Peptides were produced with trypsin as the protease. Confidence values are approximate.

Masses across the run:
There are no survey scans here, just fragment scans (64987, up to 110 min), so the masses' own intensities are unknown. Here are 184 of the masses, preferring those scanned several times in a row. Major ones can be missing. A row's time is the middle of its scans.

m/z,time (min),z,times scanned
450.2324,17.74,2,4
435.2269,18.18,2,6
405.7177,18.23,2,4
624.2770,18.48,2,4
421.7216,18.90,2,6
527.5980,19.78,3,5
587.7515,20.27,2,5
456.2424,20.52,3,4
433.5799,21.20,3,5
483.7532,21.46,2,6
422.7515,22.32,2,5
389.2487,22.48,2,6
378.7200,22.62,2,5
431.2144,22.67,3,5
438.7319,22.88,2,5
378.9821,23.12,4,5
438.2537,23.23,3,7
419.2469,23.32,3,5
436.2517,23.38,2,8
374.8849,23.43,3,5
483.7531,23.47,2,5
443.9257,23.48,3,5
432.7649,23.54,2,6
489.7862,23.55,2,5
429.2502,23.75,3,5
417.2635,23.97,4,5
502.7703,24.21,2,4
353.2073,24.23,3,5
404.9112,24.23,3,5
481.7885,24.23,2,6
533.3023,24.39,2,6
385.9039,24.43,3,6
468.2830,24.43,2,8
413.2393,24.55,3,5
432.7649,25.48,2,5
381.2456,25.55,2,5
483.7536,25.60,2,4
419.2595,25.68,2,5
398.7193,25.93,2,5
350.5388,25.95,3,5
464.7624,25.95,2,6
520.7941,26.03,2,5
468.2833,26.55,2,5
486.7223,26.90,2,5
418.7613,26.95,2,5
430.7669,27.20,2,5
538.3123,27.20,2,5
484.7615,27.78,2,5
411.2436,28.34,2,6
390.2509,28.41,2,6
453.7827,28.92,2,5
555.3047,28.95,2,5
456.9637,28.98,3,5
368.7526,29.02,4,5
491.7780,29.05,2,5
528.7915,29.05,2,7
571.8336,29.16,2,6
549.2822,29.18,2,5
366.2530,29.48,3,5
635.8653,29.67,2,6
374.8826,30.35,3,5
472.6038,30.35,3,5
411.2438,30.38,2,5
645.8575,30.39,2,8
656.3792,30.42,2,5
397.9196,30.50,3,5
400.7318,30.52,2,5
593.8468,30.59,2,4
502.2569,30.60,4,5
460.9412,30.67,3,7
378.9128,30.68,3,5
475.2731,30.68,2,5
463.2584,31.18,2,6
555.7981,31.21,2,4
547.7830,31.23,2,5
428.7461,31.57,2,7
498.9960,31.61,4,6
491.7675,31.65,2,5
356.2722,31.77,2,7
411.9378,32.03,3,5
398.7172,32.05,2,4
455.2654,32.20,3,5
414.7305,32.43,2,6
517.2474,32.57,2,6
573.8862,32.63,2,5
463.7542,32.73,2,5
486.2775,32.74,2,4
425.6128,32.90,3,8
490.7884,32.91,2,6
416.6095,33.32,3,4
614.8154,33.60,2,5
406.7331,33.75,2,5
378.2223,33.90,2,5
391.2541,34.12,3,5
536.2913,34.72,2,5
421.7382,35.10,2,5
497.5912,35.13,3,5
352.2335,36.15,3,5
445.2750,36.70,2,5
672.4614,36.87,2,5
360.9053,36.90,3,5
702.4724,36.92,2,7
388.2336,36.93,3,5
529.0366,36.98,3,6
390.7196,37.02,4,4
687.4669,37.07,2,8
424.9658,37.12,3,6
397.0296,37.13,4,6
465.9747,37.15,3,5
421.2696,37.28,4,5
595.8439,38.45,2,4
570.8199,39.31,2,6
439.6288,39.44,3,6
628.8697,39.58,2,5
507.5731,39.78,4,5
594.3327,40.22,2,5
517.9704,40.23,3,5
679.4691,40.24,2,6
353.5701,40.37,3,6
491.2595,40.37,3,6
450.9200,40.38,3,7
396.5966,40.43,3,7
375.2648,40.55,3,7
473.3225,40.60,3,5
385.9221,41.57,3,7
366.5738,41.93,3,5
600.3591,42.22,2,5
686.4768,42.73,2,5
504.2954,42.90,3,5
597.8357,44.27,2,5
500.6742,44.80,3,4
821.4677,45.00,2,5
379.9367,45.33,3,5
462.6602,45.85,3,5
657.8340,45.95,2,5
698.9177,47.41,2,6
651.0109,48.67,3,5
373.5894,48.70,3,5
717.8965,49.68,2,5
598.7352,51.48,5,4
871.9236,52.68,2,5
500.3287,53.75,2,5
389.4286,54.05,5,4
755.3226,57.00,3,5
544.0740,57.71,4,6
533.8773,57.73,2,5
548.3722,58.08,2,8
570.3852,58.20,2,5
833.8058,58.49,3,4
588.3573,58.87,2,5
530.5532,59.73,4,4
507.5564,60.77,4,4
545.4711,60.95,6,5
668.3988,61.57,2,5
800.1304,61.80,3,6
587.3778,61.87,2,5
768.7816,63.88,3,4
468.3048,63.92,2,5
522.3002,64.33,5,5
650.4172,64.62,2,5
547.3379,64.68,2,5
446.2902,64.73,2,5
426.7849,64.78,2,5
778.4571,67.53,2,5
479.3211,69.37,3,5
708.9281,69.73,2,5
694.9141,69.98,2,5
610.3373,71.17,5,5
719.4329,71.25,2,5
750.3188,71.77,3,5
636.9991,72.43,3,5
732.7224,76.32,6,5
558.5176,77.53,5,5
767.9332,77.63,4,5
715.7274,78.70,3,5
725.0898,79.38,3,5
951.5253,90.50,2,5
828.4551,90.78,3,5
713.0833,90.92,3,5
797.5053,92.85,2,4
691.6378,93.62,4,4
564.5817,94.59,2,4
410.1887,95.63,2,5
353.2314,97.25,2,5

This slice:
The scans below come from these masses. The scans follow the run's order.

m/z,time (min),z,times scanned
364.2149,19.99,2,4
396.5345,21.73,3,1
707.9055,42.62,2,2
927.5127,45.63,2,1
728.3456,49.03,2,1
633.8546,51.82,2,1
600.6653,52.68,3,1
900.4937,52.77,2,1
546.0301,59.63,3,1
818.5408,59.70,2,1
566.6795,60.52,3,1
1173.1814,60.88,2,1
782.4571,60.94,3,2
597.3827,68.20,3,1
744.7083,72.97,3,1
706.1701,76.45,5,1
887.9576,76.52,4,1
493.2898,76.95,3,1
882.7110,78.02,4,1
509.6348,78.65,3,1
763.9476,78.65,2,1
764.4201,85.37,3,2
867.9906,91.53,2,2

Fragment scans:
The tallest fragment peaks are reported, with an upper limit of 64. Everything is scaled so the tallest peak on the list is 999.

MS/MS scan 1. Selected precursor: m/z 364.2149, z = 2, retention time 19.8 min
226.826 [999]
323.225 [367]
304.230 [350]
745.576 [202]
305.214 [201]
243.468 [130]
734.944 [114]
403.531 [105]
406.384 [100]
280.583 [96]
Peptide: unknown

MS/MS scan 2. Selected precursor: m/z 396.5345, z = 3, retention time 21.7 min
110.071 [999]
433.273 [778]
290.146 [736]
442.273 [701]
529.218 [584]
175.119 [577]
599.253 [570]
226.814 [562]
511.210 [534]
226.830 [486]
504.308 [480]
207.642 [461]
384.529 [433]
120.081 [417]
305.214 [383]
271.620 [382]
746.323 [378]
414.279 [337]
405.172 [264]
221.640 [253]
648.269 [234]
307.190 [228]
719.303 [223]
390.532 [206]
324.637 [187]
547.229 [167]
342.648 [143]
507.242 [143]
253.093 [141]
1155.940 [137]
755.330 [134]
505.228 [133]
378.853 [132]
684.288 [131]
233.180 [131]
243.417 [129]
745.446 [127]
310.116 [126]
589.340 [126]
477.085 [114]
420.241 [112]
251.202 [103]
Peptide: (+304.21)-HFGHDDR
Estimated probability: 99%
Fragment annotation:
110.071 [999] "immonium H"
433.273 [778] "none"
290.146 [736] "y2"
442.273 [701] "b1"
529.218 [584] "none"
175.119 [577] "y1"
599.253 [570] "y5"
226.814 [562] "none"
511.210 [534] "none"
226.830 [486] "none"
504.308 [480] "none"
207.642 [461] "none"
384.529 [433] "none"
120.081 [417] "immonium F"
305.214 [383] "cleaved tag"
271.620 [382] "y4 2+"
746.323 [378] "y6"
414.279 [337] "a1"
405.172 [264] "y3"
221.640 [253] "b1 2+"
648.269 [234] "none"
307.190 [228] "none"
719.303 [223] "none"
390.532 [206] "p-H2O 3+"
324.637 [187] "none"
547.229 [167] "none"
342.648 [143] "none"
507.242 [143] "b6 2+"
253.093 [141] "internal HD"
1155.940 [137] "none"
755.330 [134] "none"
505.228 [133] "none"
378.853 [132] "none"
684.288 [131] "none"
233.180 [131] "none"
243.417 [129] "none"
745.446 [127] "none"
310.116 [126] "internal GHD"
589.340 [126] "b2"
477.085 [114] "none"
420.241 [112] "none"
251.202 [103] "none"

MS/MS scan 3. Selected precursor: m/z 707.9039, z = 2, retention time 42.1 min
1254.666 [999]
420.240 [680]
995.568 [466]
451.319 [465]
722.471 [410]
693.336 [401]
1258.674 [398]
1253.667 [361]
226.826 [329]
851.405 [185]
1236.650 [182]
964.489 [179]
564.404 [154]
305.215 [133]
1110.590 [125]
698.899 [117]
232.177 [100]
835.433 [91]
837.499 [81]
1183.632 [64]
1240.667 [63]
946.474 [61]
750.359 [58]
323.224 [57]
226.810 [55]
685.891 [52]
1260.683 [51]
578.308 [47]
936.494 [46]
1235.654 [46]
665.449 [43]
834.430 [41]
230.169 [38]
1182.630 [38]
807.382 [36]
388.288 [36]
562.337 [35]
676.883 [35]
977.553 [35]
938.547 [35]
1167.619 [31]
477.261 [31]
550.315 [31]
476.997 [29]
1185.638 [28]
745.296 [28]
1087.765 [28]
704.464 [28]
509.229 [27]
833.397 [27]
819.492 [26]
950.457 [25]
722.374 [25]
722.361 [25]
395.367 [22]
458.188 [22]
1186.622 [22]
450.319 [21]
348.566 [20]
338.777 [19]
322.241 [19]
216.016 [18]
Peptide: (+304.21)-DTDNTLK(+304.21)
Estimated probability: 40%
Fragment annotation:
1254.666 [999] "none"
420.240 [680] "b1"
995.568 [466] "y6"
451.319 [465] "y1"
722.471 [410] "none"
693.336 [401] "none"
1258.674 [398] "none"
1253.667 [361] "none"
226.826 [329] "none"
851.405 [185] "b5"
1236.650 [182] "none"
964.489 [179] "b6"
564.404 [154] "y2"
305.215 [133] "cleaved tag"
1110.590 [125] "none"
698.899 [117] "p-H2O 2+"
232.177 [100] "none"
835.433 [91] "none"
837.499 [81] "none"
1183.632 [64] "none"
1240.667 [63] "none"
946.474 [61] "b6-H2O"
750.359 [58] "b4"
323.224 [57] "none"
226.810 [55] "none"
685.891 [52] "none"
1260.683 [51] "none"
578.308 [47] "none"
936.494 [46] "a6"
1235.654 [46] "none"
665.449 [43] "y3"
834.430 [41] "none"
230.169 [38] "none"
1182.630 [38] "none"
807.382 [36] "none"
388.288 [36] "none"
562.337 [35] "none"
676.883 [35] "none"
977.553 [35] "y6-H2O"
938.547 [35] "none"
1167.619 [31] "none"
477.261 [31] "none"
550.315 [31] "none"
476.997 [29] "none"
1185.638 [28] "none"
745.296 [28] "none"
1087.765 [28] "none"
704.464 [28] "none"
509.229 [27] "none"
833.397 [27] "b5-H2O"
819.492 [26] "none"
950.457 [25] "none"
722.374 [25] "none"
722.361 [25] "a4"
395.367 [22] "none"
458.188 [22] "none"
1186.622 [22] "none"
450.319 [21] "none"
348.566 [20] "none"
338.777 [19] "none"
322.241 [19] "none"
216.016 [18] "none"

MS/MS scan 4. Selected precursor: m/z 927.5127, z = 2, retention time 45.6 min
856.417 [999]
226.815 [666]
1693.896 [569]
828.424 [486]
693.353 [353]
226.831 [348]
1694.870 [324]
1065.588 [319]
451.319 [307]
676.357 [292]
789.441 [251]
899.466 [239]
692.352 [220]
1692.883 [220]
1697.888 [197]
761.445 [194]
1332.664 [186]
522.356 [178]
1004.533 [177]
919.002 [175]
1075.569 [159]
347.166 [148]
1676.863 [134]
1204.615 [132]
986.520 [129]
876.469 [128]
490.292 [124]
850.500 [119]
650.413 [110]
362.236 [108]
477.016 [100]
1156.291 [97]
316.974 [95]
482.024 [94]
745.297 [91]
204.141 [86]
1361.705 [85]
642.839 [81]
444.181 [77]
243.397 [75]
Peptide: (+304.21)-GAENISQAEQAK(+304.21)
Estimated probability: 99%
Fragment annotation:
856.417 [999] "none"
226.815 [666] "none"
1693.896 [569] "none"
828.424 [486] "none"
693.353 [353] "none"
226.831 [348] "none"
1694.870 [324] "none"
1065.588 [319] "y7"
451.319 [307] "y1"
676.357 [292] "b4"
789.441 [251] "b5"
899.466 [239] "none"
692.352 [220] "none"
1692.883 [220] "none"
1697.888 [197] "none"
761.445 [194] "y4-H2O"
1332.664 [186] "b10"
522.356 [178] "y2"
1004.533 [177] "b7"
919.002 [175] "p-NH3 2+"
1075.569 [159] "b8"
347.166 [148] "none"
1676.863 [134] "none"
1204.615 [132] "b9"
986.520 [129] "b7-H2O"
876.469 [128] "b6"
490.292 [124] "none"
850.500 [119] "y5"
650.413 [110] "y3"
362.236 [108] "b1"
477.016 [100] "none"
1156.291 [97] "none"
316.974 [95] "none"
482.024 [94] "none"
745.297 [91] "none"
204.141 [86] "none"
1361.705 [85] "none"
642.839 [81] "none"
444.181 [77] "none"
243.397 [75] "none"

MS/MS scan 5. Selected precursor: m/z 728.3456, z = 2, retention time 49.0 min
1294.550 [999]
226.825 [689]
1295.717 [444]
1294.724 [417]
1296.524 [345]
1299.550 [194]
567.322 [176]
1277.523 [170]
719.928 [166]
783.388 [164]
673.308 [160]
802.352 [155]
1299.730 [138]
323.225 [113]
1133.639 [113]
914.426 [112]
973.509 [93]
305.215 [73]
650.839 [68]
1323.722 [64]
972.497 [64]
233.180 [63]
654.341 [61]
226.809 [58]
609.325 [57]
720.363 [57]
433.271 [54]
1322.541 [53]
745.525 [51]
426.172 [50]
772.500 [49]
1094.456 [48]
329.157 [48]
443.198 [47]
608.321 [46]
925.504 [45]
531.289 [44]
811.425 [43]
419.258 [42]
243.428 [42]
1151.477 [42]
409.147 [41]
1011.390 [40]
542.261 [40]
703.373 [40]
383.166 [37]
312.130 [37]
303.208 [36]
Peptide: (+304.21)-GYEEMVNN(-17.03)GR
Estimated probability: 35%
Fragment annotation:
1294.550 [999] "none"
226.825 [689] "none"
1295.717 [444] "none"
1294.724 [417] "none"
1296.524 [345] "none"
1299.550 [194] "none"
567.322 [176] "none"
1277.523 [170] "none"
719.928 [166] "none"
783.388 [164] "b4"
673.308 [160] "y6"
802.352 [155] "y7"
1299.730 [138] "none"
323.225 [113] "none"
1133.639 [113] "none"
914.426 [112] "b5"
973.509 [93] "none"
305.215 [73] "cleaved tag"
650.839 [68] "none"
1323.722 [64] "none"
972.497 [64] "none"
233.180 [63] "none"
654.341 [61] "b3"
226.809 [58] "none"
609.325 [57] "none"
720.363 [57] "none"
433.271 [54] "none"
1322.541 [53] "none"
745.525 [51] "none"
426.172 [50] "y4-NH3"
772.500 [49] "none"
1094.456 [48] "y9"
329.157 [48] "y3"
443.198 [47] "y4"
608.321 [46] "none"
925.504 [45] "none"
531.289 [44] "none"
811.425 [43] "none"
419.258 [42] "none"
243.428 [42] "none"
1151.477 [42] "none"
409.147 [41] "none"
1011.390 [40] "none"
542.261 [40] "y5"
703.373 [40] "none"
383.166 [37] "none"
312.130 [37] "y3-NH3"
303.208 [36] "none"

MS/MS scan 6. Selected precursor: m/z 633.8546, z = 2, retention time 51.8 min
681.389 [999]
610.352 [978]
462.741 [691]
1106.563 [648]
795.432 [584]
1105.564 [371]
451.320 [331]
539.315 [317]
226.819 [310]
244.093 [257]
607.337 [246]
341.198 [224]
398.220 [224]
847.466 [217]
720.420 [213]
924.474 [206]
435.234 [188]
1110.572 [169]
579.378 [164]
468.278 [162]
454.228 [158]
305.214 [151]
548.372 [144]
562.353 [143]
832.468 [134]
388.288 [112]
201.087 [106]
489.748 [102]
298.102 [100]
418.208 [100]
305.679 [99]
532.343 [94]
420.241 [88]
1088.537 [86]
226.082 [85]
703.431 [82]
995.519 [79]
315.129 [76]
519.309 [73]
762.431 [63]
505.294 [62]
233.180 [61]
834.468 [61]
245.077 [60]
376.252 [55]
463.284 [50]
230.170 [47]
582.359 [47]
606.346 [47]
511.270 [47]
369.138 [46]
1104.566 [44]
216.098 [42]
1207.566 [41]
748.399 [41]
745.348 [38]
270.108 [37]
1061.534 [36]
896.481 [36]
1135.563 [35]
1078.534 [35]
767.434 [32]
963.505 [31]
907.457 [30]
Peptide: (+304.21)-DVIAEPYR
Estimated probability: 90%
Fragment annotation:
681.389 [999] "none"
610.352 [978] "none"
462.741 [691] "none"
1106.563 [648] "none"
795.432 [584] "none"
1105.564 [371] "none"
451.320 [331] "none"
539.315 [317] "none"
226.819 [310] "none"
244.093 [257] "none"
607.337 [246] "none"
341.198 [224] "none"
398.220 [224] "none"
847.466 [217] "y7"
720.420 [213] "none"
924.474 [206] "none"
435.234 [188] "y3"
1110.572 [169] "none"
579.378 [164] "none"
468.278 [162] "none"
454.228 [158] "none"
305.214 [151] "cleaved tag"
548.372 [144] "none"
562.353 [143] "none"
832.468 [134] "b5"
388.288 [112] "none"
201.087 [106] "none"
489.748 [102] "none"
298.102 [100] "none"
418.208 [100] "y3-NH3"
305.679 [99] "none"
532.343 [94] "none"
420.241 [88] "b1"
1088.537 [86] "none"
226.082 [85] "none"
703.431 [82] "b4"
995.519 [79] "none"
315.129 [76] "none"
519.309 [73] "b2"
762.431 [63] "none"
505.294 [62] "none"
233.180 [61] "none"
834.468 [61] "none"
245.077 [60] "none"
376.252 [55] "none"
463.284 [50] "none"
230.170 [47] "none"
582.359 [47] "none"
606.346 [47] "none"
511.270 [47] "none"
369.138 [46] "none"
1104.566 [44] "none"
216.098 [42] "none"
1207.566 [41] "none"
748.399 [41] "y6"
745.348 [38] "none"
270.108 [37] "none"
1061.534 [36] "none"
896.481 [36] "none"
1135.563 [35] "none"
1078.534 [35] "none"
767.434 [32] "none"
963.505 [31] "none"
907.457 [30] "none"

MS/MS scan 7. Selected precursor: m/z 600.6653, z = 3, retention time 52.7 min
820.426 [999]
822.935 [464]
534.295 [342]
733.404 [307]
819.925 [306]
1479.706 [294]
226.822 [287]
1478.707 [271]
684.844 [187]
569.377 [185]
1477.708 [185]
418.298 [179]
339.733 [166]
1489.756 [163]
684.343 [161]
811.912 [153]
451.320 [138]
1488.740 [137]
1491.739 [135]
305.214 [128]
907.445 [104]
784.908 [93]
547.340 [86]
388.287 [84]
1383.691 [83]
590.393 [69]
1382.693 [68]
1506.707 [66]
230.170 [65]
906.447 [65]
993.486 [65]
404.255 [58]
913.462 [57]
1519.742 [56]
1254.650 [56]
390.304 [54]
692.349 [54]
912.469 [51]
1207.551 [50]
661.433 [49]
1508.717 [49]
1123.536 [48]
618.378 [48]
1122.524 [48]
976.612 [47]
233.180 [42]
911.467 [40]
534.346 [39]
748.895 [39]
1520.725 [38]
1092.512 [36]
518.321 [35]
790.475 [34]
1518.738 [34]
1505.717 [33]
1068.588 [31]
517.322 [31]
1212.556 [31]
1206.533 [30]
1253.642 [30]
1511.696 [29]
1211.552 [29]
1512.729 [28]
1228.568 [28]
Peptide: (+304.21)-IEADMEEARK(+304.21)
Estimated probability: 99%
Fragment annotation:
820.426 [999] "none"
822.935 [464] "none"
534.295 [342] "y6 2+"
733.404 [307] "b4"
819.925 [306] "none"
1479.706 [294] "none"
226.822 [287] "none"
1478.707 [271] "none"
684.844 [187] "none"
569.377 [185] "none"
1477.708 [185] "none"
418.298 [179] "b1"
339.733 [166] "y3 2+"
1489.756 [163] "none"
684.343 [161] "none"
811.912 [153] "none"
451.320 [138] "y1"
1488.740 [137] "none"
1491.739 [135] "none"
305.214 [128] "cleaved tag"
907.445 [104] "none"
784.908 [93] "none"
547.340 [86] "b2"
388.287 [84] "none"
1383.691 [83] "y9 M+1"
590.393 [69] "none"
1382.693 [68] "y9"
1506.707 [66] "none"
230.170 [65] "none"
906.447 [65] "none"
993.486 [65] "b6"
404.255 [58] "y4 2+"
913.462 [57] "none"
1519.742 [56] "none"
1254.650 [56] "none"
390.304 [54] "a1"
692.349 [54] "none"
912.469 [51] "none"
1207.551 [50] "none"
661.433 [49] "y3-NH3"
1508.717 [49] "none"
1123.536 [48] "b7 M+1"
618.378 [48] "b3"
1122.524 [48] "b7"
976.612 [47] "none"
233.180 [42] "none"
911.467 [40] "none"
534.346 [39] "none"
748.895 [39] "none"
1520.725 [38] "none"
1092.512 [36] "none"
518.321 [35] "none"
790.475 [34] "y4-NH3"
1518.738 [34] "none"
1505.717 [33] "none"
1068.588 [31] "none"
517.322 [31] "none"
1212.556 [31] "none"
1206.533 [30] "none"
1253.642 [30] "y8"
1511.696 [29] "none"
1211.552 [29] "none"
1512.729 [28] "none"
1228.568 [28] "none"

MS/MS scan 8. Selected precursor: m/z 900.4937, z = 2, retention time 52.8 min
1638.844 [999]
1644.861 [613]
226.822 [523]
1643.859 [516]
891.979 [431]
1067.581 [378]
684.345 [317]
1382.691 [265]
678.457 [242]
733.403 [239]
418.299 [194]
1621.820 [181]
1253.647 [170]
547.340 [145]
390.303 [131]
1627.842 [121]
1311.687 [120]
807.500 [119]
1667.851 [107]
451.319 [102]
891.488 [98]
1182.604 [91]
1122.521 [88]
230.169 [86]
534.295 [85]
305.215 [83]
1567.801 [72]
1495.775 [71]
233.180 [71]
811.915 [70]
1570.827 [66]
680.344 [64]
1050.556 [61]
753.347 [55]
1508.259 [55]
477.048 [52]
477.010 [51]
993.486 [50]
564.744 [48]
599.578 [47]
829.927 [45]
Same neutral mass as scan 7, in a different charge state and at about the same time. Shared peaks include that scan's b2, b4, b6, b7, y1, y6 2+, y8 and y9.
Peptide: (+304.21)-IEADMEEARK(+304.21)
Estimated probability: 99%
Fragment annotation:
1638.844 [999] "none"
1644.861 [613] "none"
226.822 [523] "none"
1643.859 [516] "none"
891.979 [431] "p-NH3 2+"
1067.581 [378] "y6"
684.345 [317] "none"
1382.691 [265] "y9"
678.457 [242] "y3"
733.403 [239] "b4"
418.299 [194] "b1"
1621.820 [181] "none"
1253.647 [170] "y8"
547.340 [145] "b2"
390.303 [131] "a1"
1627.842 [121] "none"
1311.687 [120] "none"
807.500 [119] "y4"
1667.851 [107] "none"
451.319 [102] "y1"
891.488 [98] "p-H2O 2+"
1182.604 [91] "y7"
1122.521 [88] "b7"
230.169 [86] "none"
534.295 [85] "y6 2+"
305.215 [83] "cleaved tag"
1567.801 [72] "none"
1495.775 [71] "none"
233.180 [71] "none"
811.915 [70] "none"
1570.827 [66] "none"
680.344 [64] "none"
1050.556 [61] "y6-NH3"
753.347 [55] "none"
1508.259 [55] "none"
477.048 [52] "none"
477.010 [51] "none"
993.486 [50] "b6"
564.744 [48] "none"
599.578 [47] "none"
829.927 [45] "none"

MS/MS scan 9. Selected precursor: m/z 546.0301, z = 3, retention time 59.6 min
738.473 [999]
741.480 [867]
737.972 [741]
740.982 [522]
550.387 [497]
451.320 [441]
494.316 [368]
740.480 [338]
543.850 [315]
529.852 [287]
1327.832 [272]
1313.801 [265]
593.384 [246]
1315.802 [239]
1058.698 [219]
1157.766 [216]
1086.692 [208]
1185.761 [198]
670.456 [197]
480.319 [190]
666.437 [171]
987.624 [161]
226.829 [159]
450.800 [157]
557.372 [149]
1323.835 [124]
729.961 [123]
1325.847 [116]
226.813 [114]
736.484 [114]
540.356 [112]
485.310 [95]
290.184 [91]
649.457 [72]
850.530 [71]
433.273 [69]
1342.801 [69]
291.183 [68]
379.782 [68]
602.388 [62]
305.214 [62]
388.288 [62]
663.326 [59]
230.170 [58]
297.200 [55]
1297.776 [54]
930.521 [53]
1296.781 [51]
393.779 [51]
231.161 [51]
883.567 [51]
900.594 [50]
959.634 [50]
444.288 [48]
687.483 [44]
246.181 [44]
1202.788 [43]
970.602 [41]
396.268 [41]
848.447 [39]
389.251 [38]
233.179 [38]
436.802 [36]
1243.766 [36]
Peptide: (+304.21)-RILVNSVVK(+304.21)
Estimated probability: 99%
Fragment annotation:
738.473 [999] "none"
741.480 [867] "none"
737.972 [741] "none"
740.982 [522] "none"
550.387 [497] "y2"
451.320 [441] "y1"
494.316 [368] "b6 2+"
740.480 [338] "none"
543.850 [315] "b7 2+"
529.852 [287] "none"
1327.832 [272] "none"
1313.801 [265] "none"
593.384 [246] "b8 2+"
1315.802 [239] "none"
1058.698 [219] "a7"
1157.766 [216] "a8"
1086.692 [208] "b7"
1185.761 [198] "b8"
670.456 [197] "b3-NH3"
480.319 [190] "none"
666.437 [171] "none"
987.624 [161] "b6"
226.829 [159] "none"
450.800 [157] "b5 2+"
557.372 [149] "b2-NH3"
1323.835 [124] "none"
729.961 [123] "none"
1325.847 [116] "none"
226.813 [114] "none"
736.484 [114] "y4"
540.356 [112] "p-NH3 3+"
485.310 [95] "b6-H2O 2+"
290.184 [91] "none"
649.457 [72] "y3"
850.530 [71] "y5"
433.273 [69] "none"
1342.801 [69] "none"
291.183 [68] "none"
379.782 [68] "none"
602.388 [62] "none"
305.214 [62] "cleaved tag"
388.288 [62] "none"
663.326 [59] "none"
230.170 [58] "none"
297.200 [55] "none"
1297.776 [54] "none"
930.521 [53] "none"
1296.781 [51] "none"
393.779 [51] "b4 2+"
231.161 [51] "b1 2+"
883.567 [51] "b5-NH3"
900.594 [50] "b5"
959.634 [50] "a6"
444.288 [48] "none"
687.483 [44] "b3"
246.181 [44] "none"
1202.788 [43] "none"
970.602 [41] "b6-NH3"
396.268 [41] "none"
848.447 [39] "none"
389.251 [38] "none"
233.179 [38] "none"
436.802 [36] "none"
1243.766 [36] "none"

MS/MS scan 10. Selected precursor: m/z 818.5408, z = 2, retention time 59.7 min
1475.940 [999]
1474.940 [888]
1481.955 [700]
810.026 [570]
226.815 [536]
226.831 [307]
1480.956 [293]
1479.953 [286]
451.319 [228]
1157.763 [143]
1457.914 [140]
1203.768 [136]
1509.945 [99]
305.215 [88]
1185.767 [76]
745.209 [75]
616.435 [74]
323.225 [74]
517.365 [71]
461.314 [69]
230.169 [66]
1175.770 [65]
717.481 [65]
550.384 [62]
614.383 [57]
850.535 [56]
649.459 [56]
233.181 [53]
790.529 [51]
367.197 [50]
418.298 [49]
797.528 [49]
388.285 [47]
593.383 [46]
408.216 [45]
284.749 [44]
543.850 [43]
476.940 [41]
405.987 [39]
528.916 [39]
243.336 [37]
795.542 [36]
The same neutral mass as scan 9, at another charge and at about the same time. The peaks in common include that scan's b7 2+, b8, b8 2+, y1, y2, y3 and y5.
Peptide: (+304.21)-RILVNSVVK(+304.21)
Estimated probability: 98%
Fragment annotation:
1475.940 [999] "none"
1474.940 [888] "none"
1481.955 [700] "none"
810.026 [570] "p-NH3 2+"
226.815 [536] "none"
226.831 [307] "none"
1480.956 [293] "none"
1479.953 [286] "none"
451.319 [228] "y1"
1157.763 [143] "y8-H2O"
1457.914 [140] "none"
1203.768 [136] "none"
1509.945 [99] "none"
305.215 [88] "cleaved tag"
1185.767 [76] "b8"
745.209 [75] "none"
616.435 [74] "none"
323.225 [74] "none"
517.365 [71] "none"
461.314 [69] "b1"
230.169 [66] "none"
1175.770 [65] "y8"
717.481 [65] "none"
550.384 [62] "y2"
614.383 [57] "none"
850.535 [56] "y5"
649.459 [56] "y3"
233.181 [53] "none"
790.529 [51] "none"
367.197 [50] "none"
418.298 [49] "none"
797.528 [49] "none"
388.285 [47] "none"
593.383 [46] "b8 2+"
408.216 [45] "none"
284.749 [44] "none"
543.850 [43] "b7 2+"
476.940 [41] "none"
405.987 [39] "none"
528.916 [39] "none"
243.336 [37] "none"
795.542 [36] "none"

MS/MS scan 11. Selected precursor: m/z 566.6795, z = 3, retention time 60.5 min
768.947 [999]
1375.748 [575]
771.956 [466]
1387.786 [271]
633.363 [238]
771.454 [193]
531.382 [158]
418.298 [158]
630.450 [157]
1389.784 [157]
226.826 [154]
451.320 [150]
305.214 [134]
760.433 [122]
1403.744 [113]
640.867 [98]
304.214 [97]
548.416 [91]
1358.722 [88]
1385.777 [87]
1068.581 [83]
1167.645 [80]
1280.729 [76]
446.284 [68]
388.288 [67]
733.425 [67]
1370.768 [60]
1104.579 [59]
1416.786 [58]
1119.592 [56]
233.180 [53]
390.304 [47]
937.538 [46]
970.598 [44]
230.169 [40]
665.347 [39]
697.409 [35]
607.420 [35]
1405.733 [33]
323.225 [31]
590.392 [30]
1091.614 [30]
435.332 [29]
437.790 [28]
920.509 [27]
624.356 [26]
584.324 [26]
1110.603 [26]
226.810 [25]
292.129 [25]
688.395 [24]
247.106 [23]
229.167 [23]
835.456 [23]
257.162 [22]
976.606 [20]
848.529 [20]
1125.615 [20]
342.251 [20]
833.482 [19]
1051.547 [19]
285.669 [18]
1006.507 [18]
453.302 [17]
Peptide: (+304.21)-ILVMSQDRK(+304.21)
Estimated probability: 99%
Fragment annotation:
768.947 [999] "none"
1375.748 [575] "none"
771.956 [466] "none"
1387.786 [271] "none"
633.363 [238] "none"
771.454 [193] "none"
531.382 [158] "b2"
418.298 [158] "b1"
630.450 [157] "b3"
1389.784 [157] "none"
226.826 [154] "none"
451.320 [150] "y1"
305.214 [134] "cleaved tag"
760.433 [122] "none"
1403.744 [113] "none"
640.867 [98] "y8 2+"
304.214 [97] "y2 2+"
548.416 [91] "none"
1358.722 [88] "none"
1385.777 [87] "none"
1068.581 [83] "y6"
1167.645 [80] "y7"
1280.729 [76] "y8"
446.284 [68] "none"
388.288 [67] "none"
733.425 [67] "none"
1370.768 [60] "none"
1104.579 [59] "none"
1416.786 [58] "none"
1119.592 [56] "none"
233.180 [53] "none"
390.304 [47] "a1"
937.538 [46] "y5"
970.598 [44] "none"
230.169 [40] "none"
665.347 [39] "none"
697.409 [35] "none"
607.420 [35] "y2"
1405.733 [33] "none"
323.225 [31] "none"
590.392 [30] "y2-NH3"
1091.614 [30] "b7"
435.332 [29] "none"
437.790 [28] "none"
920.509 [27] "y5-NH3"
624.356 [26] "b8 2+"
584.324 [26] "y7 2+"
1110.603 [26] "none"
226.810 [25] "none"
292.129 [25] "none"
688.395 [24] "none"
247.106 [23] "none"
229.167 [23] "none"
835.456 [23] "none"
257.162 [22] "none"
976.606 [20] "none"
848.529 [20] "b5"
1125.615 [20] "none"
342.251 [20] "none"
833.482 [19] "y4-NH3"
1051.547 [19] "y6-NH3"
285.669 [18] "none"
1006.507 [18] "none"
453.302 [17] "none"

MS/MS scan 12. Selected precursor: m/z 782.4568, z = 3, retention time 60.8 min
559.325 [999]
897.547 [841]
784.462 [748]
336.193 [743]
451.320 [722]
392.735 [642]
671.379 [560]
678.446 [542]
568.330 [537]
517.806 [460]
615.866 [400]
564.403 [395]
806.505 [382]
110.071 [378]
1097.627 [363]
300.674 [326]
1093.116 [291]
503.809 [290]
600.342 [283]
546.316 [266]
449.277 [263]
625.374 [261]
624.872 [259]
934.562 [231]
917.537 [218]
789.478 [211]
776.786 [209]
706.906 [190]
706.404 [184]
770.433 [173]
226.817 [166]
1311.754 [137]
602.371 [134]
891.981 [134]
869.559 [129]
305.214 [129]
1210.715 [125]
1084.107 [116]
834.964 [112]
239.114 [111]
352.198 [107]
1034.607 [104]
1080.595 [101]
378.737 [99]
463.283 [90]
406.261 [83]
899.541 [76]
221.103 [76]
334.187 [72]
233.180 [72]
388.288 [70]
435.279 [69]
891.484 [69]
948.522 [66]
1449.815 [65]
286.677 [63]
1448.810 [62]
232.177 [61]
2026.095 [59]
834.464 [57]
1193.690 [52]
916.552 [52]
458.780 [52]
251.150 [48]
Peptide: (+304.21)-TGHALLHTLYQQNLK(+304.21)
Estimated probability: 99%
Fragment annotation:
559.325 [999] "b8-H2O 2+"
897.547 [841] "b6"
784.462 [748] "b5"
336.193 [743] "b4 2+"
451.320 [722] "y1"
392.735 [642] "b5 2+"
671.379 [560] "b4"
678.446 [542] "y3"
568.330 [537] "b8 2+"
517.806 [460] "b7 2+"
615.866 [400] "b9-H2O 2+"
564.403 [395] "y2"
806.505 [382] "y4"
110.071 [378] "immonium H"
1097.627 [363] "y6"
300.674 [326] "b3 2+"
1093.116 [291] "none"
503.809 [290] "none"
600.342 [283] "b3"
546.316 [266] "none"
449.277 [263] "b6 2+"
625.374 [261] "b9 2+ M+1"
624.872 [259] "b9 2+"
934.562 [231] "y5"
917.537 [218] "y5-NH3"
789.478 [211] "y4-NH3"
776.786 [209] "p-NH3 3+"
706.906 [190] "b10 2+ M+1"
706.404 [184] "b10 2+"
770.433 [173] "b11 2+"
226.817 [166] "none"
1311.754 [137] "y8"
602.371 [134] "none"
891.981 [134] "b13 2+ M+1"
869.559 [129] "none"
305.214 [129] "cleaved tag"
1210.715 [125] "y7"
1084.107 [116] "none"
834.964 [112] "b12 2+ M+1"
239.114 [111] "internal HT"
352.198 [107] "internal LHT"
1034.607 [104] "b7"
1080.595 [101] "y6-NH3"
378.737 [99] "none"
463.283 [90] "b2"
406.261 [83] "b1"
899.541 [76] "none"
221.103 [76] "internal HT-H2O"
334.187 [72] "internal LHT-H2O"
233.180 [72] "none"
388.288 [70] "none"
435.279 [69] "none"
891.484 [69] "b13 2+"
948.522 [66] "none"
1449.815 [65] "y9 M+1"
286.677 [63] "none"
1448.810 [62] "y9"
232.177 [61] "none"
2026.095 [59] "none"
834.464 [57] "b12 2+"
1193.690 [52] "y7-NH3"
916.552 [52] "none"
458.780 [52] "none"
251.150 [48] "internal LH"

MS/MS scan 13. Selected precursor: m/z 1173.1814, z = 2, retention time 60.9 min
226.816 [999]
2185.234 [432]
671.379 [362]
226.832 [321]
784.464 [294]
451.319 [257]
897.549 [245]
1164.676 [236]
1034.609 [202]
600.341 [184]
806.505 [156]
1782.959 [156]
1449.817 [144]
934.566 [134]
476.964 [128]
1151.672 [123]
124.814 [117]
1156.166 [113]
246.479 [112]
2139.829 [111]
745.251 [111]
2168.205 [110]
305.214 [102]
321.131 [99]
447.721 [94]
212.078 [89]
The same neutral mass as scan 12, in a different charge state and at about the same time. Recurring here: that scan's b3, b4, b5, b6, b7, y1, y4 and y5.
Peptide: (+304.21)-TGHALLHTLYQQNLK(+304.21)
Estimated probability: 99%
Fragment annotation:
226.816 [999] "none"
2185.234 [432] "none"
671.379 [362] "b4"
226.832 [321] "none"
784.464 [294] "b5"
451.319 [257] "y1"
897.549 [245] "b6"
1164.676 [236] "p-NH3 2+"
1034.609 [202] "b7"
600.341 [184] "b3"
806.505 [156] "y4"
1782.959 [156] "none"
1449.817 [144] "none"
934.566 [134] "y5"
476.964 [128] "none"
1151.672 [123] "none"
124.814 [117] "none"
1156.166 [113] "none"
246.479 [112] "none"
2139.829 [111] "none"
745.251 [111] "none"
2168.205 [110] "none"
305.214 [102] "cleaved tag"
321.131 [99] "none"
447.721 [94] "none"
212.078 [89] "none"

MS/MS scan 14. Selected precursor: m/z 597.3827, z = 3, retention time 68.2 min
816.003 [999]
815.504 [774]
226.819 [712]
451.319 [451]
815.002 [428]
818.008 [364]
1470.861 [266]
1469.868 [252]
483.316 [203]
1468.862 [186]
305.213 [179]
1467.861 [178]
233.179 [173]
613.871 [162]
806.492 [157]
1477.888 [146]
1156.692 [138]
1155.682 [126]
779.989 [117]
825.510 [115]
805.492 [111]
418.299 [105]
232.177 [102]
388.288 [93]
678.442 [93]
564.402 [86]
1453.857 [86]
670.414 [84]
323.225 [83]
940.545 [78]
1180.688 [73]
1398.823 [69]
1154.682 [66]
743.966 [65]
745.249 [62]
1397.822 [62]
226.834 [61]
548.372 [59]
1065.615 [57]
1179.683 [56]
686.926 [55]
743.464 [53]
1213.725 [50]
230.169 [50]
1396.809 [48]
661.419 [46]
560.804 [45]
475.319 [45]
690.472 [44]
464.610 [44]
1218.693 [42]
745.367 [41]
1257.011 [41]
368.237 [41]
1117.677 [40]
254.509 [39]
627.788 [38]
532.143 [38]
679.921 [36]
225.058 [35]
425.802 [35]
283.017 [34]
Peptide: (+304.21)-LK(+304.21)DFNIK(+304.21)
Estimated probability: 99%
Fragment annotation:
816.003 [999] "none"
815.504 [774] "none"
226.819 [712] "none"
451.319 [451] "y1"
815.002 [428] "none"
818.008 [364] "none"
1470.861 [266] "none"
1469.868 [252] "none"
483.316 [203] "b3 2+"
1468.862 [186] "none"
305.213 [179] "cleaved tag"
1467.861 [178] "none"
233.179 [173] "none"
613.871 [162] "b5 2+"
806.492 [157] "none"
1477.888 [146] "none"
1156.692 [138] "none"
1155.682 [126] "none"
779.989 [117] "none"
825.510 [115] "y4"
805.492 [111] "none"
418.299 [105] "b1"
232.177 [102] "none"
388.288 [93] "none"
678.442 [93] "y3"
564.402 [86] "y2"
1453.857 [86] "none"
670.414 [84] "b6 2+"
323.225 [83] "none"
940.545 [78] "y5"
1180.688 [73] "none"
1398.823 [69] "none"
1154.682 [66] "none"
743.966 [65] "none"
745.249 [62] "none"
1397.822 [62] "none"
226.834 [61] "none"
548.372 [59] "none"
1065.615 [57] "none"
1179.683 [56] "none"
686.926 [55] "y6 2+"
743.464 [53] "none"
1213.725 [50] "none"
230.169 [50] "none"
1396.809 [48] "none"
661.419 [46] "y3-NH3"
560.804 [45] "none"
475.319 [45] "none"
690.472 [44] "none"
464.610 [44] "none"
1218.693 [42] "none"
745.367 [41] "none"
1257.011 [41] "none"
368.237 [41] "none"
1117.677 [40] "none"
254.509 [39] "none"
627.788 [38] "none"
532.143 [38] "none"
679.921 [36] "none"
225.058 [35] "none"
425.802 [35] "b2 2+"
283.017 [34] "none"

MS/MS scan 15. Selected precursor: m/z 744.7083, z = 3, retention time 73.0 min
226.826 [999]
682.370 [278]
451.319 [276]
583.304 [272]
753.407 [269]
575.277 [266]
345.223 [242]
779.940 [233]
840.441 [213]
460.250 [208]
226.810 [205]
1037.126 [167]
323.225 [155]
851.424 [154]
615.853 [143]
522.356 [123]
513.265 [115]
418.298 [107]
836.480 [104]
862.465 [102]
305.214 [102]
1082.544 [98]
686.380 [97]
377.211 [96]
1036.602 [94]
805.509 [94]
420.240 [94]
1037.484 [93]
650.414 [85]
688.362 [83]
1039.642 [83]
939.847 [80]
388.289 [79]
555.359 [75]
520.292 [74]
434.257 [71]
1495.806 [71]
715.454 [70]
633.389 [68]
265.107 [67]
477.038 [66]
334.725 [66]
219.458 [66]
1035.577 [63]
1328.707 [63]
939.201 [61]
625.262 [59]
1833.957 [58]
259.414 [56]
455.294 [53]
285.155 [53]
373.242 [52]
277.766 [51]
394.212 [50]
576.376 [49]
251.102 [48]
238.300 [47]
Peptide: (+304.21)-DYVASQGGLADYIN(+0.98)DIGR
Estimated probability: 99%
Fragment annotation:
226.826 [999] "none"
682.370 [278] "b3"
451.319 [276] "none"
583.304 [272] "b2"
753.407 [269] "b4"
575.277 [266] "y5"
345.223 [242] "y3"
779.940 [233] "none"
840.441 [213] "b5"
460.250 [208] "y4"
226.810 [205] "none"
1037.126 [167] "none"
323.225 [155] "none"
851.424 [154] "y7"
615.853 [143] "none"
522.356 [123] "none"
513.265 [115] "none"
418.298 [107] "none"
836.480 [104] "none"
862.465 [102] "none"
305.214 [102] "cleaved tag"
1082.544 [98] "b8"
686.380 [97] "none"
377.211 [96] "none"
1036.602 [94] "none"
805.509 [94] "none"
420.240 [94] "b1"
1037.484 [93] "y9"
650.414 [85] "none"
688.362 [83] "y6"
1039.642 [83] "none"
939.847 [80] "none"
388.289 [79] "none"
555.359 [75] "none"
520.292 [74] "none"
434.257 [71] "none"
1495.806 [71] "none"
715.454 [70] "none"
633.389 [68] "none"
265.107 [67] "none"
477.038 [66] "none"
334.725 [66] "none"
219.458 [66] "none"
1035.577 [63] "none"
1328.707 [63] "none"
939.201 [61] "none"
625.262 [59] "none"
1833.957 [58] "none"
259.414 [56] "none"
455.294 [53] "none"
285.155 [53] "none"
373.242 [52] "none"
277.766 [51] "none"
394.212 [50] "none"
576.376 [49] "none"
251.102 [48] "none"
238.300 [47] "none"

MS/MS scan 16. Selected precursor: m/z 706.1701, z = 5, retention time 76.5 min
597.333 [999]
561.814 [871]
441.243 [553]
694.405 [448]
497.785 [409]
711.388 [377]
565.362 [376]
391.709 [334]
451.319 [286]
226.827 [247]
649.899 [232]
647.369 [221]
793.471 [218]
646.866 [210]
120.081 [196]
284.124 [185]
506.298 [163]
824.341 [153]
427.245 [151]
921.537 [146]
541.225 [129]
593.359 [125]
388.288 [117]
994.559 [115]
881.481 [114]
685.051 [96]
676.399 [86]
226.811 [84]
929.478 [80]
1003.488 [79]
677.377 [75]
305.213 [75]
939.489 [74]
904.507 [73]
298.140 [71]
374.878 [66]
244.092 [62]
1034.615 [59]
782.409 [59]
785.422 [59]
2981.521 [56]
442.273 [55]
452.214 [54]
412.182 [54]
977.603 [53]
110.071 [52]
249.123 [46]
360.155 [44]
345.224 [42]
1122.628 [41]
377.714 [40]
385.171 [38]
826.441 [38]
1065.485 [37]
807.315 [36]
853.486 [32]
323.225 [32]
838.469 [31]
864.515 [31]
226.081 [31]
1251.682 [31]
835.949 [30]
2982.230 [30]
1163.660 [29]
Peptide: (+304.21)-HGGPEVLQAVEFTPADPAENEIQVENK(+304.21)
Estimated probability: 99%
Fragment annotation:
597.333 [999] "b9 2+"
561.814 [871] "b8 2+"
441.243 [553] "b6 2+"
694.405 [448] "y3"
497.785 [409] "b7 2+"
711.388 [377] "b11 2+"
565.362 [376] "y2"
391.709 [334] "b5 2+"
451.319 [286] "y1"
226.827 [247] "none"
649.899 [232] "none"
647.369 [221] "b10 2+ M+1"
793.471 [218] "y4"
646.866 [210] "b10 2+"
120.081 [196] "immonium F"
284.124 [185] "internal GPE"
506.298 [163] "none"
824.341 [153] "none"
427.245 [151] "none"
921.537 [146] "y5"
541.225 [129] "internal PAENE"
593.359 [125] "none"
388.288 [117] "none"
994.559 [115] "b7"
881.481 [114] "b6"
685.051 [96] "none"
676.399 [86] "y3-H2O"
226.811 [84] "none"
929.478 [80] "y14 2+"
1003.488 [79] "none"
677.377 [75] "y3-NH3"
305.213 [75] "cleaved tag"
939.489 [74] "none"
904.507 [73] "y5-NH3"
298.140 [71] "internal PAE"
374.878 [66] "none"
244.092 [62] "internal EN"
1034.615 [59] "y6"
782.409 [59] "b5"
785.422 [59] "none"
2981.521 [56] "none"
442.273 [55] "b1"
452.214 [54] "internal PADPA"
412.182 [54] "internal PAEN"
977.603 [53] "none"
110.071 [52] "immonium H"
249.123 [46] "internal FT"
360.155 [44] "none"
345.224 [42] "none"
1122.628 [41] "b8"
377.714 [40] "none"
385.171 [38] "internal TPAD"
826.441 [38] "b13-H2O 2+"
1065.485 [37] "none"
807.315 [36] "none"
853.486 [32] "a6"
323.225 [32] "none"
838.469 [31] "none"
864.515 [31] "none"
226.081 [31] "internal EN-H2O"
1251.682 [31] "none"
835.949 [30] "none"
2982.230 [30] "none"
1163.660 [29] "y7"

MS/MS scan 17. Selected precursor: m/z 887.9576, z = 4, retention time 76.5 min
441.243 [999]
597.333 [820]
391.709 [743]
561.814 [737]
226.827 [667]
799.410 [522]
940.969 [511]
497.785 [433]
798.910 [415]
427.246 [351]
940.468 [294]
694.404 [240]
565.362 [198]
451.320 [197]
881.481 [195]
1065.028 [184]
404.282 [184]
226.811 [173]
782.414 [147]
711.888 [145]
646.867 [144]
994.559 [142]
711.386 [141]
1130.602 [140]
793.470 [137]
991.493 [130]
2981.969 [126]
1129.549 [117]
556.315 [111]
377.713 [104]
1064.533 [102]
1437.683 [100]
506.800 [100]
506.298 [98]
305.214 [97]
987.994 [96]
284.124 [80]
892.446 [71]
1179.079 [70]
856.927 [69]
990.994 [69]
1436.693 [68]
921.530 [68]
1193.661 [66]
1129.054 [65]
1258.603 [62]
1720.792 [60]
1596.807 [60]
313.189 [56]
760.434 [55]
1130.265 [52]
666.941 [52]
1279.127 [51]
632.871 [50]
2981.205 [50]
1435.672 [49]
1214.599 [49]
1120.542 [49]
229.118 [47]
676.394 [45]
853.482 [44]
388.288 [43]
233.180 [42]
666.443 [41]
Compared with scan 16, the neutral mass is about 21.99 Da heavier. The peaks in common include scan 16's b9 2+, b10 2+, b11 2+, y1, y2, y3, y4 and y5. Moved by the same mass, divided by the ion's charge: scan 16's y14 2+ to 940.468.
Peptide: (+304.21)-HGGPEVLQAVEFTPADPAENEIQVENK(+304.21), carrying a sodium ion in place of a proton (+21.982 Da) at an undetermined site
Estimated probability: 90%
Fragment annotation:
441.243 [999] "b6 2+"
597.333 [820] "b9 2+"
391.709 [743] "b5 2+"
561.814 [737] "b8 2+"
226.827 [667] "none"
799.410 [522] "y11 2+ M+1"
940.969 [511] "y14 2+ M+1"
497.785 [433] "b7 2+"
798.910 [415] "y11 2+"
427.246 [351] "none"
940.468 [294] "y14 2+"
694.404 [240] "y3"
565.362 [198] "y2"
451.320 [197] "y1"
881.481 [195] "b6"
1065.028 [184] "y16 2+ M+1"
404.282 [184] "none"
226.811 [173] "none"
782.414 [147] "b5"
711.888 [145] "b11 2+ M+1"
646.867 [144] "b10 2+"
994.559 [142] "b7"
711.386 [141] "b11 2+"
1130.602 [140] "none"
793.470 [137] "y4"
991.493 [130] "y15 2+ M+1"
2981.969 [126] "none"
1129.549 [117] "y17 2+ M+1"
556.315 [111] "b3"
377.713 [104] "none"
1064.533 [102] "y16 2+"
1437.683 [100] "none"
506.800 [100] "none"
506.298 [98] "none"
305.214 [97] "cleaved tag"
987.994 [96] "none"
284.124 [80] "internal GPE"
892.446 [71] "none"
1179.079 [70] "none"
856.927 [69] "none"
990.994 [69] "y15 2+"
1436.693 [68] "none"
921.530 [68] "y5"
1193.661 [66] "b9"
1129.054 [65] "y17 2+"
1258.603 [62] "none"
1720.792 [60] "none"
1596.807 [60] "y11"
313.189 [56] "internal LQA"
760.434 [55] "none"
1130.265 [52] "none"
666.941 [52] "none"
1279.127 [51] "none"
632.871 [50] "none"
2981.205 [50] "none"
1435.672 [49] "none"
1214.599 [49] "none"
1120.542 [49] "y17-NH3 2+"
229.118 [47] "internal EV"
676.394 [45] "y3-H2O"
853.482 [44] "a6"
388.288 [43] "none"
233.180 [42] "none"
666.443 [41] "none"

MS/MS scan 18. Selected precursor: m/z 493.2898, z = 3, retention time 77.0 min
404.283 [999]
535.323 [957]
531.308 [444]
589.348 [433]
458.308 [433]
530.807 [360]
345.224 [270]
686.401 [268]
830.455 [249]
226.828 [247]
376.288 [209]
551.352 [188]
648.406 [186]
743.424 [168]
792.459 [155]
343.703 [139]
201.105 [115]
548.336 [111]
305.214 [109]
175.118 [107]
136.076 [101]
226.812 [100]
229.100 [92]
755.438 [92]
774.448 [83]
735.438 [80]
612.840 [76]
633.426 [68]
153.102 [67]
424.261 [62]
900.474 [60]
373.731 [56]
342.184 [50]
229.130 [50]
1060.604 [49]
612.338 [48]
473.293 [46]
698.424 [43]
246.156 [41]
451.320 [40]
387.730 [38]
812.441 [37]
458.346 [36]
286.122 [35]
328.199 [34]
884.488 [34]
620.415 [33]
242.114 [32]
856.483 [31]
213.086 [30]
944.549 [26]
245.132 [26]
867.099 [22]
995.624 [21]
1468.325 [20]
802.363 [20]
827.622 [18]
Peptide: (+304.21)-VMLSGPMIVAR
Estimated probability: 99%
Fragment annotation:
404.283 [999] "b1"
535.323 [957] "b2"
531.308 [444] "none"
589.348 [433] "y5"
458.308 [433] "y4"
530.807 [360] "none"
345.224 [270] "y3"
686.401 [268] "y6"
830.455 [249] "y8"
226.828 [247] "none"
376.288 [209] "a1"
551.352 [188] "none"
648.406 [186] "b3"
743.424 [168] "y7"
792.459 [155] "b5"
343.703 [139] "y6 2+"
201.105 [115] "internal PM-CO"
548.336 [111] "none"
305.214 [109] "cleaved tag"
175.118 [107] "y1"
136.076 [101] "none"
226.812 [100] "none"
229.100 [92] "internal PM"
755.438 [92] "none"
774.448 [83] "b5-H2O"
735.438 [80] "b4"
612.840 [76] "none"
633.426 [68] "none"
153.102 [67] "none"
424.261 [62] "none"
900.474 [60] "none"
373.731 [56] "none"
342.184 [50] "internal PMI"
229.130 [50] "y2-NH3"
1060.604 [49] "none"
612.338 [48] "none"
473.293 [46] "none"
698.424 [43] "none"
246.156 [41] "y2"
451.320 [40] "none"
387.730 [38] "none"
812.441 [37] "y8-H2O"
458.346 [36] "none"
286.122 [35] "internal GPM"
328.199 [34] "y3-NH3"
884.488 [34] "none"
620.415 [33] "a3"
242.114 [32] "internal SGP"
856.483 [31] "none"
213.086 [30] "none"
944.549 [26] "none"
245.132 [26] "internal ML"
867.099 [22] "none"
995.624 [21] "none"
1468.325 [20] "none"
802.363 [20] "none"
827.622 [18] "none"

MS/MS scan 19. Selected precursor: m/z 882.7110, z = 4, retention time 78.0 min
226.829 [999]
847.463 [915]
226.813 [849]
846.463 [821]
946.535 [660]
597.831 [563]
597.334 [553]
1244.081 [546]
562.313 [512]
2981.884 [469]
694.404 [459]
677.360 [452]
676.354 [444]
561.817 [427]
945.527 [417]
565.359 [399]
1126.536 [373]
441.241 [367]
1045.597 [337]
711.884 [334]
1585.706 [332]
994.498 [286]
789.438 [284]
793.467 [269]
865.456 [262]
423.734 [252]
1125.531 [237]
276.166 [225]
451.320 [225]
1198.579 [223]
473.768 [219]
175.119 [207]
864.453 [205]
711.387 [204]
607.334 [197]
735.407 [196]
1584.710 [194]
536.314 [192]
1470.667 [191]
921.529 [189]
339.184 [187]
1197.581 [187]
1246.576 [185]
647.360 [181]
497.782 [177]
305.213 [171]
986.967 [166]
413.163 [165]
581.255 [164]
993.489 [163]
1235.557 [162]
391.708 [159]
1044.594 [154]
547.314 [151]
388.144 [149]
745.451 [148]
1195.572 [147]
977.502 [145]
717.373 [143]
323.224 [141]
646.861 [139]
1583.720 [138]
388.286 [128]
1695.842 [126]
Peptide: (+304.21)-HGGPEVLQAVEFTPADPAENEIQVENK(+304.21) via the M+1 peak
Estimated probability: 60%
Runners-up: (+304.21)-HGGPEVLQAVEFTPADPAEN(+0.98)EIQVENK(+304.21) (10%); (+304.21)-HGGPEVLQ(+0.98)AVEFTPADPAENEIQVENK(+304.21) (10%)
Fragment annotation under the best match:
226.829 [999] "none"
847.463 [915] "none"
226.813 [849] "none"
846.463 [821] "none"
946.535 [660] "none"
597.831 [563] "b9 2+ M+1"
597.334 [553] "b9 2+"
1244.081 [546] "none"
562.313 [512] "b8 2+ M+1"
2981.884 [469] "none"
694.404 [459] "y3"
677.360 [452] "none"
676.354 [444] "none"
561.817 [427] "b8 2+"
945.527 [417] "none"
565.359 [399] "y2"
1126.536 [373] "none"
441.241 [367] "b6 2+"
1045.597 [337] "none"
711.884 [334] "b11 2+ M+1"
1585.706 [332] "none"
994.498 [286] "none"
789.438 [284] "none"
793.467 [269] "y4"
865.456 [262] "none"
423.734 [252] "none"
1125.531 [237] "none"
276.166 [225] "none"
451.320 [225] "y1"
1198.579 [223] "none"
473.768 [219] "none"
175.119 [207] "none"
864.453 [205] "none"
711.387 [204] "b11 2+"
607.334 [197] "none"
735.407 [196] "none"
1584.710 [194] "none"
536.314 [192] "none"
1470.667 [191] "none"
921.529 [189] "y5"
339.184 [187] "none"
1197.581 [187] "none"
1246.576 [185] "none"
647.360 [181] "b10 2+ M+1"
497.782 [177] "b7 2+"
305.213 [171] "cleaved tag"
986.967 [166] "none"
413.163 [165] "none"
581.255 [164] "none"
993.489 [163] "none"
1235.557 [162] "none"
391.708 [159] "b5 2+"
1044.594 [154] "none"
547.314 [151] "none"
388.144 [149] "none"
745.451 [148] "none"
1195.572 [147] "none"
977.502 [145] "none"
717.373 [143] "none"
323.224 [141] "none"
646.861 [139] "b10 2+"
1583.720 [138] "none"
388.286 [128] "none"
1695.842 [126] "none"

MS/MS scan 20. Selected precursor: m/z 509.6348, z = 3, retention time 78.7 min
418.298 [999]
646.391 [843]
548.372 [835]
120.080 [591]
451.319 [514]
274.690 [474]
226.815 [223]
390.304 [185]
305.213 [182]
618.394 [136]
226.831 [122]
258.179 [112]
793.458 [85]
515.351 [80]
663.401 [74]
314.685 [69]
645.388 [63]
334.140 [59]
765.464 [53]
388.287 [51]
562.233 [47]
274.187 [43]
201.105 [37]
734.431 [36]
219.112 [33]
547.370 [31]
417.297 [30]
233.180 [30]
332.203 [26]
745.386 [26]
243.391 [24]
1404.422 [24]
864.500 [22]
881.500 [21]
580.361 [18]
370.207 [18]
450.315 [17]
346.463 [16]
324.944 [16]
Peptide: (+304.21)-IPMFADPK(+304.21)
Estimated probability: 99%
Fragment annotation:
418.298 [999] "b1"
646.391 [843] "b3"
548.372 [835] "y2"
120.080 [591] "immonium F"
451.319 [514] "y1"
274.690 [474] "y2 2+"
226.815 [223] "none"
390.304 [185] "a1"
305.213 [182] "cleaved tag"
618.394 [136] "a3"
226.831 [122] "none"
258.179 [112] "none"
793.458 [85] "b4"
515.351 [80] "b2"
663.401 [74] "y3"
314.685 [69] "none"
645.388 [63] "y3-H2O"
334.140 [59] "internal FAD"
765.464 [53] "a4"
388.287 [51] "none"
562.233 [47] "internal PMFAD"
274.187 [43] "none"
201.105 [37] "none"
734.431 [36] "y4"
219.112 [33] "internal FA"
547.370 [31] "none"
417.297 [30] "none"
233.180 [30] "none"
332.203 [26] "y3 2+"
745.386 [26] "none"
243.391 [24] "none"
1404.422 [24] "none"
864.500 [22] "b5"
881.500 [21] "y5"
580.361 [18] "none"
370.207 [18] "none"
450.315 [17] "none"
346.463 [16] "none"
324.944 [16] "none"

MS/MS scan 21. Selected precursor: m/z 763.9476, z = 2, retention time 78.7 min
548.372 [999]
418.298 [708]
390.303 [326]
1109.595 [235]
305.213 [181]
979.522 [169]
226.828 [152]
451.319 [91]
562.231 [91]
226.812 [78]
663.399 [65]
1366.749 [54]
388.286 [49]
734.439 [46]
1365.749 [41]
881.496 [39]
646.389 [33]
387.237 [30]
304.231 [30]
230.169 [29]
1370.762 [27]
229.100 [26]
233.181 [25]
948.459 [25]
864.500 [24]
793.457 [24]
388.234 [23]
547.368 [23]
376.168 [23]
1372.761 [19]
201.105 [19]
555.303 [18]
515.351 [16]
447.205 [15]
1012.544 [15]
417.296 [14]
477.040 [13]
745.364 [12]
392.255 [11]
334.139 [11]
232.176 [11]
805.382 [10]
The same neutral mass as scan 20, in a different charge state and at about the same time. The peaks in common include scan 20's b3, b4, b5, y1, y2, y3, y4 and y5.
Peptide: (+304.21)-IPMFADPK(+304.21)
Estimated probability: 99%
Fragment annotation:
548.372 [999] "y2"
418.298 [708] "b1"
390.303 [326] "a1"
1109.595 [235] "y7"
305.213 [181] "cleaved tag"
979.522 [169] "b6"
226.828 [152] "none"
451.319 [91] "y1"
562.231 [91] "internal PMFAD"
226.812 [78] "none"
663.399 [65] "y3"
1366.749 [54] "none"
388.286 [49] "none"
734.439 [46] "y4"
1365.749 [41] "none"
881.496 [39] "y5"
646.389 [33] "b3"
387.237 [30] "none"
304.231 [30] "none"
230.169 [29] "none"
1370.762 [27] "none"
229.100 [26] "internal PM"
233.181 [25] "none"
948.459 [25] "none"
864.500 [24] "b5"
793.457 [24] "b4"
388.234 [23] "none"
547.368 [23] "none"
376.168 [23] "internal PMF"
1372.761 [19] "none"
201.105 [19] "internal PM-CO"
555.303 [18] "y7 2+"
515.351 [16] "b2"
447.205 [15] "internal PMFA"
1012.544 [15] "y6"
417.296 [14] "none"
477.040 [13] "none"
745.364 [12] "none"
392.255 [11] "none"
334.139 [11] "internal FAD"
232.176 [11] "none"
805.382 [10] "none"

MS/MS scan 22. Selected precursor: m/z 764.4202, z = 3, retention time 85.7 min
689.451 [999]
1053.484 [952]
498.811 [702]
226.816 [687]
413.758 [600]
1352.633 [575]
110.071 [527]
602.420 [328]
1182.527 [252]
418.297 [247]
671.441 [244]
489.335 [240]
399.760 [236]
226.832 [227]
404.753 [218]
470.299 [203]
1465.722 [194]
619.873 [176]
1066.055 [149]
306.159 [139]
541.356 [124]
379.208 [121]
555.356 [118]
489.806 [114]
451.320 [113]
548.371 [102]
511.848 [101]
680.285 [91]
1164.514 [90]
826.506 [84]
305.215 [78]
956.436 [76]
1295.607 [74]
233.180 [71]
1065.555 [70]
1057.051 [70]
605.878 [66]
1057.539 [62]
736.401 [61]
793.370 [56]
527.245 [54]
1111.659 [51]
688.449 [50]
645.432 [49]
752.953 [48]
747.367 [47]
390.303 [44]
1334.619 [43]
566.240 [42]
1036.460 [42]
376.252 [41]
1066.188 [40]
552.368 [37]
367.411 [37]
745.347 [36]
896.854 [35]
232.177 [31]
Peptide: (+304.21)-IALSHLGLEPYLNMEMR
Estimated probability: 90%
Fragment annotation:
689.451 [999] "b4"
1053.484 [952] "y8"
498.811 [702] "b7 2+"
226.816 [687] "none"
413.758 [600] "b5 2+"
1352.633 [575] "y11"
110.071 [527] "immonium H"
602.420 [328] "b3"
1182.527 [252] "y9"
418.297 [247] "b1"
671.441 [244] "b4-H2O"
489.335 [240] "b2"
399.760 [236] "none"
226.832 [227] "none"
404.753 [218] "b5-H2O 2+"
470.299 [203] "b6 2+"
1465.722 [194] "y12"
619.873 [176] "b9 2+"
1066.055 [149] "none"
306.159 [139] "y2"
541.356 [124] "none"
379.208 [121] "none"
555.356 [118] "b8 2+"
489.806 [114] "b7-H2O 2+"
451.320 [113] "none"
548.371 [102] "none"
511.848 [101] "none"
680.285 [91] "y5"
1164.514 [90] "y9-H2O"
826.506 [84] "b5"
305.215 [78] "cleaved tag"
956.436 [76] "y7"
1295.607 [74] "y10"
233.180 [71] "none"
1065.555 [70] "none"
1057.051 [70] "none"
605.878 [66] "none"
1057.539 [62] "none"
736.401 [61] "none"
793.370 [56] "y6"
527.245 [54] "y8 2+"
1111.659 [51] "none"
688.449 [50] "none"
645.432 [49] "none"
752.953 [48] "none"
747.367 [47] "none"
390.303 [44] "a1"
1334.619 [43] "y11-H2O"
566.240 [42] "y4"
1036.460 [42] "y8-NH3"
376.252 [41] "none"
1066.188 [40] "none"
552.368 [37] "none"
367.411 [37] "none"
745.347 [36] "none"
896.854 [35] "none"
232.177 [31] "none"

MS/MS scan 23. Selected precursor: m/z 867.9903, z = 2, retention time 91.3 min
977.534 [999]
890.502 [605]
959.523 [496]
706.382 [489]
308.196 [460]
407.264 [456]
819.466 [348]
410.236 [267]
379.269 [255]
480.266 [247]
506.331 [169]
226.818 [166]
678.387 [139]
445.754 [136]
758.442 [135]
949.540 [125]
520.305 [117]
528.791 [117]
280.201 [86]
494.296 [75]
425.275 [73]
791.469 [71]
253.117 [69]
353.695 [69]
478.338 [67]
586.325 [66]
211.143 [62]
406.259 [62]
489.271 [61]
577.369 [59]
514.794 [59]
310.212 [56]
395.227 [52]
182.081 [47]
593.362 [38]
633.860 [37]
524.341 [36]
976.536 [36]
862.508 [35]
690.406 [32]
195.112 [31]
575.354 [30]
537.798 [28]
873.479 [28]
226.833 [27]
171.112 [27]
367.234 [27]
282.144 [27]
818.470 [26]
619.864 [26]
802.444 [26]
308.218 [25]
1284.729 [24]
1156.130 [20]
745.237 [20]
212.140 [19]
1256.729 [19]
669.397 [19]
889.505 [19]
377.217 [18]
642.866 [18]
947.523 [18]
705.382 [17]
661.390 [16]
Peptide: (+304.21)-TNWLASPPLVVAY
Estimated probability: 99%
Fragment annotation:
977.534 [999] "b6"
890.502 [605] "b5"
959.523 [496] "b6-H2O"
706.382 [489] "b3"
308.196 [460] "internal PPL"
407.264 [456] "internal PPLV"
819.466 [348] "b4"
410.236 [267] "none"
379.269 [255] "none"
480.266 [247] "none"
506.331 [169] "internal PPLVV"
226.818 [166] "none"
678.387 [139] "a3"
445.754 [136] "none"
758.442 [135] "y7"
949.540 [125] "a6"
520.305 [117] "b2"
528.791 [117] "none"
280.201 [86] "none"
494.296 [75] "none"
425.275 [73] "none"
791.469 [71] "a4"
253.117 [69] "y2"
353.695 [69] "none"
478.338 [67] "none"
586.325 [66] "none"
211.143 [62] "internal PL"
406.259 [62] "b1"
489.271 [61] "none"
577.369 [59] "internal PPLVVA"
514.794 [59] "none"
310.212 [56] "internal PLV"
395.227 [52] "internal SPPL"
182.081 [47] "y1"
593.362 [38] "none"
633.860 [37] "none"
524.341 [36] "none"
976.536 [36] "none"
862.508 [35] "a5"
690.406 [32] "none"
195.112 [31] "internal PP"
575.354 [30] "none"
537.798 [28] "none"
873.479 [28] "b5-NH3"
226.833 [27] "none"
171.112 [27] "internal VA"
367.234 [27] "none"
282.144 [27] "internal SPP"
818.470 [26] "none"
619.864 [26] "none"
802.444 [26] "b4-NH3"
308.218 [25] "none"
1284.729 [24] "b9"
1156.130 [20] "none"
745.237 [20] "none"
212.140 [19] "none"
1256.729 [19] "a9"
669.397 [19] "none"
889.505 [19] "none"
377.217 [18] "none"
642.866 [18] "none"
947.523 [18] "none"
705.382 [17] "none"
661.390 [16] "y6"

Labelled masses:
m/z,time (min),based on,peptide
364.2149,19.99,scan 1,unknown
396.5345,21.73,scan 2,(+304.21)-HFGHDDR
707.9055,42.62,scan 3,(+304.21)-DTDNTLK(+304.21) (only a guess)
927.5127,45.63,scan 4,(+304.21)-GAENISQAEQAK(+304.21)
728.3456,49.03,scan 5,(+304.21)-GYEEMVNN(-17.03)GR (only a guess)
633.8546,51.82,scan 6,(+304.21)-DVIAEPYR
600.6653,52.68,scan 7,(+304.21)-IEADMEEARK(+304.21)
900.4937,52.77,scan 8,(+304.21)-IEADMEEARK(+304.21)
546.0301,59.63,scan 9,(+304.21)-RILVNSVVK(+304.21)
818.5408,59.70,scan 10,(+304.21)-RILVNSVVK(+304.21)
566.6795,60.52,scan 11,(+304.21)-ILVMSQDRK(+304.21)
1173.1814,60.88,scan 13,(+304.21)-TGHALLHTLYQQNLK(+304.21)
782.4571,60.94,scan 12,(+304.21)-TGHALLHTLYQQNLK(+304.21)
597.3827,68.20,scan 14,(+304.21)-LK(+304.21)DFNIK(+304.21)
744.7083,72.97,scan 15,(+304.21)-DYVASQGGLADYIN(+0.98)DIGR
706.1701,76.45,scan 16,(+304.21)-HGGPEVLQAVEFTPADPAENEIQVENK(+304.21)
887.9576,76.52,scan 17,"(+304.21)-HGGPEVLQAVEFTPADPAENEIQVENK(+304.21) and a sodium ion in place of a proton (+21.982 Da), position not fixed by the fragments"
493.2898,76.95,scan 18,(+304.21)-VMLSGPMIVAR
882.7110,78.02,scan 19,(+304.21)-HGGPEVLQAVEFTPADPAENEIQVENK(+304.21) via the M+1 peak (uncertain)
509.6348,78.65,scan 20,(+304.21)-IPMFADPK(+304.21)
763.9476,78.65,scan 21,(+304.21)-IPMFADPK(+304.21)
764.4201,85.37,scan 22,(+304.21)-IALSHLGLEPYLNMEMR
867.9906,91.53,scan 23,(+304.21)-TNWLASPPLVVAY